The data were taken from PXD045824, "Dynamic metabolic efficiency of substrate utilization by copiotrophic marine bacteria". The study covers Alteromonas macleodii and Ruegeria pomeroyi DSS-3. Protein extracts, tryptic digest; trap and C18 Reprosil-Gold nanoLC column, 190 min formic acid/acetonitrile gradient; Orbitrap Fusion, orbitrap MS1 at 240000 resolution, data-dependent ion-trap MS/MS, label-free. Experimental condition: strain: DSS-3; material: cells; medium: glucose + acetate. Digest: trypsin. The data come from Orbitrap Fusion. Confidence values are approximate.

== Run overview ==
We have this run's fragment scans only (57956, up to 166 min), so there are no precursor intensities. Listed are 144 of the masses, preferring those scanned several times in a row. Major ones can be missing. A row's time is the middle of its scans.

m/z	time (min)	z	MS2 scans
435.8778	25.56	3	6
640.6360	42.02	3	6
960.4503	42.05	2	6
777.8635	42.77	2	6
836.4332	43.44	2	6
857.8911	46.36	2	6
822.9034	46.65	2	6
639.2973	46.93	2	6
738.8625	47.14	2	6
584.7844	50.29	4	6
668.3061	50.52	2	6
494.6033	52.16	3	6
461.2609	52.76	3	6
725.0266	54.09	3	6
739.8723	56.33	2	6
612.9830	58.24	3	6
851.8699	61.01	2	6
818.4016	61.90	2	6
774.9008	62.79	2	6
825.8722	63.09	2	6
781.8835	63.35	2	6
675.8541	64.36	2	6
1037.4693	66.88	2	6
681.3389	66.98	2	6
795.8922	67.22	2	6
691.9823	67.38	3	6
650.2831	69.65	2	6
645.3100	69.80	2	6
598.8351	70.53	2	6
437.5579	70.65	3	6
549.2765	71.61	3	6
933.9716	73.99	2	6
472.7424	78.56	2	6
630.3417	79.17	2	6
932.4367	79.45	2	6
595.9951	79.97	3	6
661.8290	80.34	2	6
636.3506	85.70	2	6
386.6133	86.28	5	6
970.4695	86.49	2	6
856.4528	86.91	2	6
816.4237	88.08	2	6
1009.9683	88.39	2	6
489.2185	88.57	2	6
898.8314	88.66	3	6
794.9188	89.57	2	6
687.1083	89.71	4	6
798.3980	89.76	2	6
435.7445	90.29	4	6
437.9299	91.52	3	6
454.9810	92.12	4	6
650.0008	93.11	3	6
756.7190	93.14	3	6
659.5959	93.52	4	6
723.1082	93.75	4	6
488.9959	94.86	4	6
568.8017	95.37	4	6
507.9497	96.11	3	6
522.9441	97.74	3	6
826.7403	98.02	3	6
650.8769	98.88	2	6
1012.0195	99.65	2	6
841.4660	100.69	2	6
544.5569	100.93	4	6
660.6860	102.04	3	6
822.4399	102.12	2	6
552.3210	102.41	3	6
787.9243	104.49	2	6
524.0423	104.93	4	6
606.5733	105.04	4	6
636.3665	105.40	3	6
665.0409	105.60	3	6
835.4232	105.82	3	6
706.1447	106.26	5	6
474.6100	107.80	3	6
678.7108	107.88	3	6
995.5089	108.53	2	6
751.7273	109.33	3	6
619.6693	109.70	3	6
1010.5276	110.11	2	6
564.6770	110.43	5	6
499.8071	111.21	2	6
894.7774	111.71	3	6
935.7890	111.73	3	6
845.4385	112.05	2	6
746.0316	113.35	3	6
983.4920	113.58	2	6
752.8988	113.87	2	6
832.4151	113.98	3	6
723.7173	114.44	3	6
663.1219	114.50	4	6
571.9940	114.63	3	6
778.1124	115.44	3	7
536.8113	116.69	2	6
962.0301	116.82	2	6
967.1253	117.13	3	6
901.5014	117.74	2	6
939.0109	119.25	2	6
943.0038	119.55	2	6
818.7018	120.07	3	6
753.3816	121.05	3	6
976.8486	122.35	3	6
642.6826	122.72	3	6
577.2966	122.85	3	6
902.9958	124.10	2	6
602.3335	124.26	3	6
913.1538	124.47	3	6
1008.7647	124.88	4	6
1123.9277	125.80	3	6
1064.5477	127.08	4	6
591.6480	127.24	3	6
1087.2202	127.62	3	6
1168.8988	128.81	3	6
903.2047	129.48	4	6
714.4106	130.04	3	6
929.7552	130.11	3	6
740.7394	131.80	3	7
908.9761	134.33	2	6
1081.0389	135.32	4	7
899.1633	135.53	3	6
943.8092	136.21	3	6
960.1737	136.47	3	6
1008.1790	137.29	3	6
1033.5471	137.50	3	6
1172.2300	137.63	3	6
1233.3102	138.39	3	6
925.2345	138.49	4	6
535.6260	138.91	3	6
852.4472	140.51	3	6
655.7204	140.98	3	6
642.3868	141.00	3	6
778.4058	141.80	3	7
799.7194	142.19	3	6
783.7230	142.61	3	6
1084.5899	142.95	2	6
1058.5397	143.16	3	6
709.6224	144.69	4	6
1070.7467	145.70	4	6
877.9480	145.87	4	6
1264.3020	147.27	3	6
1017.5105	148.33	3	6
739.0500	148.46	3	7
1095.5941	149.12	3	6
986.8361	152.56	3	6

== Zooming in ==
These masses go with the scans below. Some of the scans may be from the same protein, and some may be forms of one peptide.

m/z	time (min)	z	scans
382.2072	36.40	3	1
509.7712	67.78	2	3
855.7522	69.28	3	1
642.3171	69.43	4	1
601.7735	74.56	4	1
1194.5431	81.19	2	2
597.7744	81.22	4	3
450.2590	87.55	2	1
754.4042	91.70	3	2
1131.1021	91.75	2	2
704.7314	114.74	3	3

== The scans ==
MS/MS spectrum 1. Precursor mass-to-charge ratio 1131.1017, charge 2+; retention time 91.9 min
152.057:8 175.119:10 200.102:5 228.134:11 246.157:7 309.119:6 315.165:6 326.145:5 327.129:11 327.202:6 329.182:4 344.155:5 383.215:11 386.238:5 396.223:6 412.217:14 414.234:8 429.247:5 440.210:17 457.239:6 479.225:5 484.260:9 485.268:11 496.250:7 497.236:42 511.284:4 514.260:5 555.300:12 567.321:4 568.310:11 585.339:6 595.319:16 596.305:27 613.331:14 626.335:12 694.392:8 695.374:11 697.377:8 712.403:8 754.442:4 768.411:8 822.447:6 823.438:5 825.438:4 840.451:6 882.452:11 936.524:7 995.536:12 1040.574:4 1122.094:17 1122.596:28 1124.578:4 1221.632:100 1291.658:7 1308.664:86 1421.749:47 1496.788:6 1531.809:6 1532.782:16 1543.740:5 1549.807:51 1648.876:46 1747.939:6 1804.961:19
Peak labels: 175.12 y1 +R; 246.16 y2 +A; 383.22 y3 +H; 484.26 y4 +T; 555.30 y5 +A; 626.34 y6 +A; 697.38 y7 +A; 768.41 y8 +A; 882.45 y9 +N; 995.54 y10 +L; 1124.58 y11 +E; 1221.63 y12 +P; 1308.66 y13 +S; 1421.75 y14 +L; 1549.81 y15 +Q; 1648.88 y16 +V; 1747.94 y17 +V; 1804.96 y18 +G; 200.10 b2 +QA; 344.16 b4 +SG; 457.24 b5 +L; 514.26 b6 +G; 613.33 b7 +V; 712.40 b8 +V; 840.45 b9 +Q; 1040.57 b11 +LS; 1531.81 y15-H2O; 1532.78 y15-NH3; 326.15 b4-H2O; 327.13 b4-NH3; 440.21 b5-NH3; 496.25 b6-H2O; 497.24 b6-NH3; 595.32 b7-H2O; 596.31 b7-NH3; 694.39 b8-H2O; 695.37 b8-NH3; 822.45 b9-H2O; 823.44 b9-NH3; 936.52 b10-NH3; 429.25 a5; 585.34 a7; 1122.09 precursor-H2O^2+; 1122.60 precursor-NH3^2+; 228.13 internal VQ; 315.17 internal SGLG; 327.20 internal VVQ; 329.18 internal QLS
Peptide call: QASGLGVVQLSPELNAAAATHAR
Estimated confidence: 99%
Other candidates: n/a

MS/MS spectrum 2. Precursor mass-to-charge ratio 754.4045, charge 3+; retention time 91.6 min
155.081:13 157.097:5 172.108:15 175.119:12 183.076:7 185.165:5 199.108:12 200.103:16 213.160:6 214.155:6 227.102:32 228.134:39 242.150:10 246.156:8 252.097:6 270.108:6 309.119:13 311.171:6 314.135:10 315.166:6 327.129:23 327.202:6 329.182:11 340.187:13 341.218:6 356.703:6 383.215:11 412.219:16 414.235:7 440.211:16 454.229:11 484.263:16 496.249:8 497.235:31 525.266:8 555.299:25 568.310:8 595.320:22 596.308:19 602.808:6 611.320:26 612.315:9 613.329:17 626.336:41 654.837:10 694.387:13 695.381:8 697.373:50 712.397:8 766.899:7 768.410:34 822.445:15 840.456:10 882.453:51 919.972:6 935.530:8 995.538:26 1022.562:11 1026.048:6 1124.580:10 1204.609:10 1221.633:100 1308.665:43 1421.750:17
The same neutral mass as scan 1, at another charge and at about the same time. Recurring here: that scan's y7, y8, y9, y10, y11, y12, y13 and y14.
Peak labels: 175.12 y1 +R; 246.16 y2 +A; 383.22 y3 +H; 484.26 y4 +T; 555.30 y5 +A; 626.34 y6 +A; 697.37 y7 +A; 768.41 y8 +A; 882.45 y9 +N; 995.54 y10 +L; 1124.58 y11 +E; 1221.63 y12 +P; 611.32 y12^2+; 1308.67 y13 +S; 654.84 y13^2+; 1421.75 y14 +L; 200.10 b2 +QA; 613.33 b7; 712.40 b8 +V; 840.46 b9 +Q; 340.19 y7-H2O^2+; 1204.61 y12-NH3; 602.81 y12-NH3^2+; 766.90 y15-NH3^2+; 183.08 b2-NH3; 270.11 b3-NH3; 327.13 b4-NH3; 440.21 b5-NH3; 496.25 b6-H2O; 497.24 b6-NH3; 595.32 b7-H2O; 596.31 b7-NH3; 694.39 b8-H2O; 822.45 b9-H2O; 935.53 b10-H2O; 1022.56 b11-H2O; 172.11 a2; 157.10 internal GV; 199.11 internal PE-CO; 214.16 internal QL-CO; 227.10 internal PE; 228.13 internal VQ; 242.15 internal QL; 311.17 internal QLS-H2O; 314.14 internal SPE; 315.17 internal SGLG; 327.20 internal VVQ; 329.18 internal QLS; 341.22 internal VQL; 454.23 internal PELN; 525.27 internal PELNA
Peptide call: QASGLGVVQLSPELNAAAATHAR
Estimated confidence: 99%
Other candidates: n/a

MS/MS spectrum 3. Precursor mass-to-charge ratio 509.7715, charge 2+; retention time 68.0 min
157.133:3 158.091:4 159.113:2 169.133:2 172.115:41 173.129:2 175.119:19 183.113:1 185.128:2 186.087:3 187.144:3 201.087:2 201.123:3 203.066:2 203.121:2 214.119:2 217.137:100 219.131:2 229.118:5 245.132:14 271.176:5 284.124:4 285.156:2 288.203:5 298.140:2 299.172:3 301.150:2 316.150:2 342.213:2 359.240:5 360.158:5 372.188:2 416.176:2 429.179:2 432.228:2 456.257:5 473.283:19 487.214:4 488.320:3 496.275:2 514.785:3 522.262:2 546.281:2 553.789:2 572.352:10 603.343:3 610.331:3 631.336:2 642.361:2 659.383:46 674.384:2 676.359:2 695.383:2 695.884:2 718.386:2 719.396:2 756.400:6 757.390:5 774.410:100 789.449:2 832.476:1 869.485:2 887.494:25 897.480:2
Peak labels: 175.12 y1 +R; 288.20 y2 +L; 359.24 y3 +A; 473.28 y4 +N; 572.35 y5 +V; 659.38 y6 +S; 774.41 y7 +D; 887.49 y8 +L; 245.13 b2 +ML; 360.16 b3 +D; 158.09 y1-NH3; 271.18 y2-NH3; 342.21 y3-NH3; 456.26 y4-NH3; 642.36 y6-NH3; 756.40 y7-H2O; 757.39 y7-NH3; 869.49 y8-H2O; 429.18 b4-H2O; 217.14 a2; 157.13 internal AL-CO; 185.13 internal AL; 186.09 internal NA; 201.12 internal LD-CO; 203.07 internal DS; 214.12 internal VN; 229.12 internal LD; 285.16 internal VNA; 298.14 internal LDS-H2O; 299.17 internal NAL; 301.15 internal SVN; 316.15 internal LDS; 372.19 internal SVNA; 416.18 internal DSVN
Peptide call: MLDSVNALR
Estimated confidence: 99%
Other candidates: n/a

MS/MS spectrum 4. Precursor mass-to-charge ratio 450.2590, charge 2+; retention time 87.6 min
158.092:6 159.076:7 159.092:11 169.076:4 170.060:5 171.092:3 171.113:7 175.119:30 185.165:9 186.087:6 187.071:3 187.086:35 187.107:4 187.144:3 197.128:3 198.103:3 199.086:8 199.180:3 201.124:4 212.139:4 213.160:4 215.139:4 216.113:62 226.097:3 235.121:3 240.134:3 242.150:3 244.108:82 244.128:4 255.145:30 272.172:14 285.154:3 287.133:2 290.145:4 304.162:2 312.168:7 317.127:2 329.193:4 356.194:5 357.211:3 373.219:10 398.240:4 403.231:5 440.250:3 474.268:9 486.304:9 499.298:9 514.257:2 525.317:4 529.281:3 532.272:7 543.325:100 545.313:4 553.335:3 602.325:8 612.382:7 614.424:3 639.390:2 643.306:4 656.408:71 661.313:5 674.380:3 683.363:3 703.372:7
Peak labels: 175.12 y1 +R; 272.17 y2 +P; 373.22 y3 +T; 486.30 y4 +L; 543.33 y5 +G; 656.41 y6 +L; 244.11 b2 +GW; 158.09 y1-NH3; 255.15 y2-NH3; 356.19 y3-NH3; 525.32 y5-H2O; 226.10 b2-H2O; 216.11 a2; 329.19 a3; 171.11 internal LG; 187.14 internal LT-CO; 197.13 internal LT-H2O; 215.14 internal LT; 159.09 Imm-W
Peptide call: GWLGLTPR
Estimated confidence: 99%
Other candidates: n/a
Further peaks fit a co-eluting peptide: LVANMLTGAGIER (3+), giving 213.16 b2; 304.16 y2; 398.24 b4; 474.27 y4; 529.28 b5; 602.33 y6; 703.37 y7

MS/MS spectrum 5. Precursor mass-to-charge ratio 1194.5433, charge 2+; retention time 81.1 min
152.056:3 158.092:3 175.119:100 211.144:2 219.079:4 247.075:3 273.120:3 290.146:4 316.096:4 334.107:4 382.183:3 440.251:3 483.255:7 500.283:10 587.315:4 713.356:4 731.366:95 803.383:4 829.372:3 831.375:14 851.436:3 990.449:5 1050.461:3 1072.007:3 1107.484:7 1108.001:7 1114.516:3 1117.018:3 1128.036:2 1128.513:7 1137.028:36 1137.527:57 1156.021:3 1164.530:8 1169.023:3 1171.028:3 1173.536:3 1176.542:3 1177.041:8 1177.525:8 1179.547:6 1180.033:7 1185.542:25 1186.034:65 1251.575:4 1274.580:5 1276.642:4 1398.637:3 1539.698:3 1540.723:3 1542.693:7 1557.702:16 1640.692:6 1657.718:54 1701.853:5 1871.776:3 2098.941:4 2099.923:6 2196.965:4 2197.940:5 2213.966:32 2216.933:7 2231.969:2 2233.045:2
Peak labels: 175.12 y1 +R; 290.15 y2 +D; 500.28 y4 +PI; 587.32 y5 +S; 731.37 y7 +GS; 990.45 y10 +GSD; 1137.53 y11 +F; 1274.58 y12 +H; 1557.70 y14 +PW; 1137.03 y20^2+; 247.08 b2 +DM; 334.11 b3 +S; 831.38 b7; 1114.52 b9 +PW; 1251.58 b10 +H; 1398.64 b11 +F; 1542.69 b13 +GS; 1657.72 b14 +D; 829.37 b14^2+; 2098.94 b19; 2213.97 b20 +D; 1107.48 b20^2+; 158.09 y1-NH3; 273.12 y2-NH3; 483.26 y4-NH3; 713.36 y7-H2O; 1539.70 y14-H2O; 1128.04 y20-H2O^2+; 1128.51 y20-NH3^2+; 316.10 b3-H2O; 1640.69 b14-NH3; 1871.78 b17-NH3; 219.08 a2; 803.38 a7; 1185.54 precursor-H2O^2+; 1186.03 precursor-NH3^2+; 211.14 internal PI
Peptide call: DMSVQNRPWHFGSDGSSPIDR
Estimated confidence: 99%
Other candidates: n/a

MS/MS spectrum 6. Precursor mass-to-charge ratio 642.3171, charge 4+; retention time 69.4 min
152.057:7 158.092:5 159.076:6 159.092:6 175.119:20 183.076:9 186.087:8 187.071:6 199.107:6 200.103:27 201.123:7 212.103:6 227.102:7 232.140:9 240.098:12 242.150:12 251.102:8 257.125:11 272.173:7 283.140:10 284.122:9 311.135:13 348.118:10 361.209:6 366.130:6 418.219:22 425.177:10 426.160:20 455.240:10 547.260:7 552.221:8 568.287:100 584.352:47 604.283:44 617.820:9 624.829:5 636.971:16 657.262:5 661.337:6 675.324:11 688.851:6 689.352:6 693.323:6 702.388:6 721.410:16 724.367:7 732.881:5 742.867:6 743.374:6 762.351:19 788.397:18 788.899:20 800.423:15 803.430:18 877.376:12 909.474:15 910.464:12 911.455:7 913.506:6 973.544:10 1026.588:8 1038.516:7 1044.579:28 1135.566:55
Peak labels: 175.12 y1 +R; 232.14 y2 +G; 418.22 y3 +W; 547.26 y4 +E; 604.28 y5 +G; 675.32 y6 +A; 762.35 y7 +S; 877.38 y8 +D; 200.10 b2 +AQ; 688.85 b13^2+; 724.37 b14^2+ +A; 788.40 b15^2+ +Q; 158.09 y1-NH3; 183.08 b2-NH3; 159.09 Imm-W; 689.35 b13^2+ M+1; 788.90 b15^2+ M+1
Peptide call: AQVTEEGARHPVTAQLDSAGEWGR as its M+1 isotope
Estimated confidence: 90%
Other candidates: n/a
Further peaks fit a co-eluting peptide: QGAADYSVPEGMHPNVVR (3+), giving 186.09 b2; 257.13 b3; 584.35 y5; 721.41 y6; 909.47 y8; 1038.52 y9; 1135.57 y10

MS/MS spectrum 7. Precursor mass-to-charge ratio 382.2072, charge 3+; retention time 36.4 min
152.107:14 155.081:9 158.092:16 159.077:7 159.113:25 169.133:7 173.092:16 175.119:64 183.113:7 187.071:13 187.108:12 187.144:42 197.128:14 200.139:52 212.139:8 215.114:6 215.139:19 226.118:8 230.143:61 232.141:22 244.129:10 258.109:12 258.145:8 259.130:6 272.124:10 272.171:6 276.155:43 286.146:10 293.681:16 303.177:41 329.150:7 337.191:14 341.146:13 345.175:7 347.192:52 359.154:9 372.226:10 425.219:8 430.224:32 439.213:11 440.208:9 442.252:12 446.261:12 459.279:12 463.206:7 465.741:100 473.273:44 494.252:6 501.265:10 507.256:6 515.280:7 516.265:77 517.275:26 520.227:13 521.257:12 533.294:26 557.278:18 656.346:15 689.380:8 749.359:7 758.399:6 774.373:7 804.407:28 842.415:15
Peak labels: 175.12 y1 +R; 459.28 y3 +QR; 230.14 y3^2+; 337.19 y5^2+ +VD; 430.22 y7^2+ +GE; 465.74 y8^2+ +A; 516.27 y9^2+ +T; 215.14 b2 +LT; 158.09 y1-NH3; 442.25 y3-NH3; 557.28 y4-NH3; 656.35 y5-NH3; 842.42 y7-NH3; 507.26 y9-H2O^2+; 197.13 b2-H2O; 187.14 a2; 155.08 internal TA-H2O; 159.08 internal GE-CO; 173.09 internal TA; 187.07 internal GE; 258.11 internal AGE; 359.15 internal TAGE
Peptide call: LTAGEVDQRR
Estimated confidence: 99%
Other candidates: n/a

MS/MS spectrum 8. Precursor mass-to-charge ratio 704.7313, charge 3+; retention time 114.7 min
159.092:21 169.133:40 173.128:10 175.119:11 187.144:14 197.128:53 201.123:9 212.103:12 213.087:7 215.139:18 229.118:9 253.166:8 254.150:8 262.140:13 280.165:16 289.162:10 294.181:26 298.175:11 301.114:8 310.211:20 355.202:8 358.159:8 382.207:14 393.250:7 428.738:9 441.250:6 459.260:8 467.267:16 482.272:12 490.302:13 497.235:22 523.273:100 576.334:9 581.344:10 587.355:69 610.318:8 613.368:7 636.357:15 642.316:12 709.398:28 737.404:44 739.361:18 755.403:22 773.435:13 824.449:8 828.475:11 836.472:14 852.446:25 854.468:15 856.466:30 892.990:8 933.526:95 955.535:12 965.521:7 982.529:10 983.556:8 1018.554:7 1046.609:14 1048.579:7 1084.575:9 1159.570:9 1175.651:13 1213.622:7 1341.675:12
Peak labels: 175.12 y1 +R; 289.16 y3 +GG; 523.27 y5 +PH; 262.14 y5^2+; 636.36 y6 +L; 737.40 y7 +T; 836.47 y8 +V; 933.53 y9 +P; 467.27 y9^2+; 1046.61 y10 +L; 1175.65 y11 +E; 892.99 y17^2+; 215.14 b2 +LT; 824.45 b8; 197.13 b2-H2O; 310.21 b3-H2O; 187.14 a2; 173.13 internal VT-CO; 201.12 internal VT; 229.12 internal DL; 254.15 internal PVG; 280.17 internal PVT-H2O; 298.18 internal PVT; 301.11 internal GQD; 358.16 internal DLE; 382.21 internal PVGQ; 497.24 internal PVGQD; 610.32 internal PVGQDL
Peptide call: LTLPVGQDLELPVTLPHGGR
Estimated confidence: 99%
Other candidates: n/a
Further peaks fit a co-eluting peptide: LRPDVQFVEEQWPPVFK (3+), giving 294.18 y2; 393.25 y3; 482.27 b4; 490.30 y4; 581.34 b5; 587.36 y5; 709.40 b6; 773.44 y6; 856.47 b7; 955.54 b8; 1084.58 b9; 1159.57 y9; 1213.62 b10; 1341.68 b11

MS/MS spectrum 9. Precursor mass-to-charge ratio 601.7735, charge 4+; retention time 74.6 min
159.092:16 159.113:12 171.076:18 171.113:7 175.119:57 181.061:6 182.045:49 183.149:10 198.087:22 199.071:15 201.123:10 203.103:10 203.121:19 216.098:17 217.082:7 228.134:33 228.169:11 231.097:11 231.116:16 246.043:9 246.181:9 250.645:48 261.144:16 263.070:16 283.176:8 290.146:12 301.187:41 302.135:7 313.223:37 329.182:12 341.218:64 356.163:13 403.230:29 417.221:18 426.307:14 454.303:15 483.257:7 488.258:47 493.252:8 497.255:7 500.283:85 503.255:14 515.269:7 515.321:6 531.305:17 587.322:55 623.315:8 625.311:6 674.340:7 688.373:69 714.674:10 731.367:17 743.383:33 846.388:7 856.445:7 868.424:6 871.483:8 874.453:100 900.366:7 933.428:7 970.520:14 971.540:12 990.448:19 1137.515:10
Compared with scan 5, this peptide measures about 15.99 Da heavier. Shared peaks include scan 5's y1, y2, y4, y7, y10 and y11. Moved by the same mass: that scan's b2 to 263.07.
Peak labels: 175.12 y1 +R; 290.15 y2 +D; 403.23 y3 +I; 500.28 y4 +P; 250.65 y4^2+; 674.34 y6 +SS; 731.37 y7 +G; 846.39 y8 +D; 933.43 y9 +S; 990.45 y10 +G; 1137.52 y11 +F; 714.67 y19^3+; 263.07 b2 +DM[Oxidation]; 483.26 y4-NH3; 199.07 b2-CH4SO; 159.09 Imm-W
Peptide call: DM[Oxidation]SVQNRPWHFGSDGSSPIDR
Estimated confidence: 99%
Other candidates: n/a

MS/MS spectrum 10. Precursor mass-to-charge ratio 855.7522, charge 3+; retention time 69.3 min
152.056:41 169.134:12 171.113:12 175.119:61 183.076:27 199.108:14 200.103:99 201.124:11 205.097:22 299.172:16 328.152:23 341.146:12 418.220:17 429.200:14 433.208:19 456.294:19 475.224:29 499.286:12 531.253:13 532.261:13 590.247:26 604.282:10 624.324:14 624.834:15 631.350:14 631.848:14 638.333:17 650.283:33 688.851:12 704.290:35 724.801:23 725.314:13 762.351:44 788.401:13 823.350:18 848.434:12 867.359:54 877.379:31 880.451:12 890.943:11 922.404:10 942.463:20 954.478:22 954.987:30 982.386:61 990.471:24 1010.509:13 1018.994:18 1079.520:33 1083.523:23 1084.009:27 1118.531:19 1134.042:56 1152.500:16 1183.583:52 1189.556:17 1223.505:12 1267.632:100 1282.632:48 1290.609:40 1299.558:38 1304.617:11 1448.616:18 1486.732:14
Peak labels: 175.12 y1 +R; 418.22 y3 +WG; 604.28 y5 +GE; 762.35 y7 +SA; 877.38 y8 +D; 990.47 y9 +L; 1118.53 y10 +Q; 1189.56 y11 +A; 1290.61 y12 +T; 1486.73 y14 +PV; 954.48 y18^2+; 1018.99 y19^2+ +E; 1083.52 y20^2+ +E; 1134.04 y21^2+ +T; 1183.58 y22^2+ +V; 200.10 b2 +AQ; 299.17 b3 +V; 942.46 b9; 1079.52 b10 +H; 638.33 b12^2+ +PV; 688.85 b13^2+ +T; 788.40 b15^2+ +AQ; 183.08 b2-NH3; 531.25 b10-H2O^2+; 201.12 internal VT; 954.99 y18^2+ M+1
Peptide call: AQVTEEGARHPVTAQLDSAGEWGR
Estimated confidence: 99%
Other candidates: n/a

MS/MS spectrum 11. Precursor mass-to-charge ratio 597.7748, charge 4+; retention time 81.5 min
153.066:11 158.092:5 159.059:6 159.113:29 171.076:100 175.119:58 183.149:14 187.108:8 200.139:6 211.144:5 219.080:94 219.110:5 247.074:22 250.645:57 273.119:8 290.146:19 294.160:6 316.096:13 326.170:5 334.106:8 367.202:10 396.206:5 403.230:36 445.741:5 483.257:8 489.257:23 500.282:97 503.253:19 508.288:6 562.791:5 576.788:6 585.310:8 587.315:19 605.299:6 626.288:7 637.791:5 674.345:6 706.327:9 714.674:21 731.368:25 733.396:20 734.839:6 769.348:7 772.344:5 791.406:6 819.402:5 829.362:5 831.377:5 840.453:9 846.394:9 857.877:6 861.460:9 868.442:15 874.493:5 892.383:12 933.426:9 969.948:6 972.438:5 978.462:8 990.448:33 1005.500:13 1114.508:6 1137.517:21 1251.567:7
The same neutral mass as scan 5, in a different charge state and at about the same time. Recurring here: scan 5's b14^2+, y1, y2, y4, y5, y7, y10 and y11.
Peak labels: 175.12 y1 +R; 290.15 y2 +D; 403.23 y3 +I; 500.28 y4 +P; 250.65 y4^2+; 587.32 y5 +S; 294.16 y5^2+; 674.35 y6 +S; 731.37 y7 +G; 846.39 y8 +D; 933.43 y9 +S; 990.45 y10 +G; 1137.52 y11 +F; 637.79 y12^2+ +H; 978.46 y17^2+; 714.67 y19^3+ +SV; 247.07 b2 +DM; 334.11 b3 +S; 831.38 b7; 1114.51 b9 +PW; 1251.57 b10 +H; 626.29 b10^2+; 829.36 b14^2+; 857.88 b15^2+ +G; 158.09 y1-NH3; 273.12 y2-NH3; 483.26 y4-NH3; 972.44 y10-H2O; 969.95 y17-NH3^2+; 316.10 b3-H2O; 892.38 b16-H2O^2+; 219.08 a2; 159.11 internal SV-CO; 183.15 internal PI-CO; 187.11 internal SV; 211.14 internal PI; 326.17 internal PID
Peptide call: DMSVQNRPWHFGSDGSSPIDR
Estimated confidence: 99%
Other candidates: n/a

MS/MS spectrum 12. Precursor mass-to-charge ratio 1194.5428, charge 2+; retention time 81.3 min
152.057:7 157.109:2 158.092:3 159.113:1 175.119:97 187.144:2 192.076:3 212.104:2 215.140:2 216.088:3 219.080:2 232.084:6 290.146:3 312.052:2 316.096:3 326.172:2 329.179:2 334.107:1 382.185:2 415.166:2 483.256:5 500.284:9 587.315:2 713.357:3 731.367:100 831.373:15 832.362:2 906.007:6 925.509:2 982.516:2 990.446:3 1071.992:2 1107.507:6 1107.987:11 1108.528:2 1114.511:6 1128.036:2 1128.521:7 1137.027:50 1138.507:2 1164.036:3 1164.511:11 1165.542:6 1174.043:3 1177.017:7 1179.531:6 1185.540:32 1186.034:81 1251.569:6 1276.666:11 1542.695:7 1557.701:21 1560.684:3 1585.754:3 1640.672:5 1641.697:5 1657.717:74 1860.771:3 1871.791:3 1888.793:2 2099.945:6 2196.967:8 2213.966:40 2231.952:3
The same neutral mass as scan 11, at another charge and at about the same time. Recurring here: scan 11's b9, b10, y1, y2, y4, y5, y7 and y10.
Peak labels: 175.12 y1 +R; 290.15 y2 +D; 500.28 y4 +PI; 587.32 y5 +S; 731.37 y7 +GS; 990.45 y10 +GSD; 1557.70 y14; 1137.03 y20^2+; 334.11 b3 +DMS; 831.37 b7; 1114.51 b9 +PW; 1251.57 b10 +H; 1542.70 b13 +FGS; 1657.72 b14 +D; 1888.79 b17 +GSS; 2213.97 b20 +PID; 157.11 y1-H2O; 158.09 y1-NH3; 483.26 y4-NH3; 713.36 y7-H2O; 1128.04 y20-H2O^2+; 1128.52 y20-NH3^2+; 316.10 b3-H2O; 415.17 b4-H2O; 1871.79 b17-NH3; 219.08 a2; 1185.54 precursor-H2O^2+; 1186.03 precursor-NH3^2+; 326.17 internal PID
Peptide call: DMSVQNRPWHFGSDGSSPIDR
Estimated confidence: 99%
Other candidates: n/a

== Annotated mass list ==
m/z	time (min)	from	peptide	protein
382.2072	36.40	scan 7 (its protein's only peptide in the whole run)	LTAGEVDQRR	Ferredoxin (Q5LQV7) (rests on one peptide)
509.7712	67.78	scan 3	MLDSVNALR	Lipoprotein, putative (Q5LWN5)
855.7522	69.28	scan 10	AQVTEEGARHPVTAQLDSAGEWGR	Glutamine amidotransferase domain-containing protein (Q5LWT1)
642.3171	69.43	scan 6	AQVTEEGARHPVTAQLDSAGEWGR as its M+1 isotope	Glutamine amidotransferase domain-containing protein (Q5LWT1)
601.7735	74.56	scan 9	DM[Oxidation]SVQNRPWHFGSDGSSPIDR	Lipoprotein, putative (Q5LWN5)
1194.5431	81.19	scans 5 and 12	DMSVQNRPWHFGSDGSSPIDR	Lipoprotein, putative (Q5LWN5)
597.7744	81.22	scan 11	DMSVQNRPWHFGSDGSSPIDR	Lipoprotein, putative (Q5LWN5)
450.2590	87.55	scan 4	GWLGLTPR	Glutamine amidotransferase domain-containing protein (Q5LWT1)
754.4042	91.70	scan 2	QASGLGVVQLSPELNAAAATHAR	Lipoprotein, putative (Q5LWN5)
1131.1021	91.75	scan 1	QASGLGVVQLSPELNAAAATHAR	Lipoprotein, putative (Q5LWN5)
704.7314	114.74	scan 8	LTLPVGQDLELPVTLPHGGR	Glutamine amidotransferase domain-containing protein (Q5LWT1)

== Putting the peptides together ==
- Scans 1, 2, 3, 5, 9, 11 and 12: 3 peptides of Lipoprotein, putative (SPO0076, Q5LWN5). These scans cover residues 53-105 of its 172 residues.
- Scans 4, 6, 8 and 10: 3 peptides of Glutamine amidotransferase domain-containing protein (SPO0136, Q5LWT1). These scans cover residues 227-246, 414-437 and 637-644 of its 681 residues.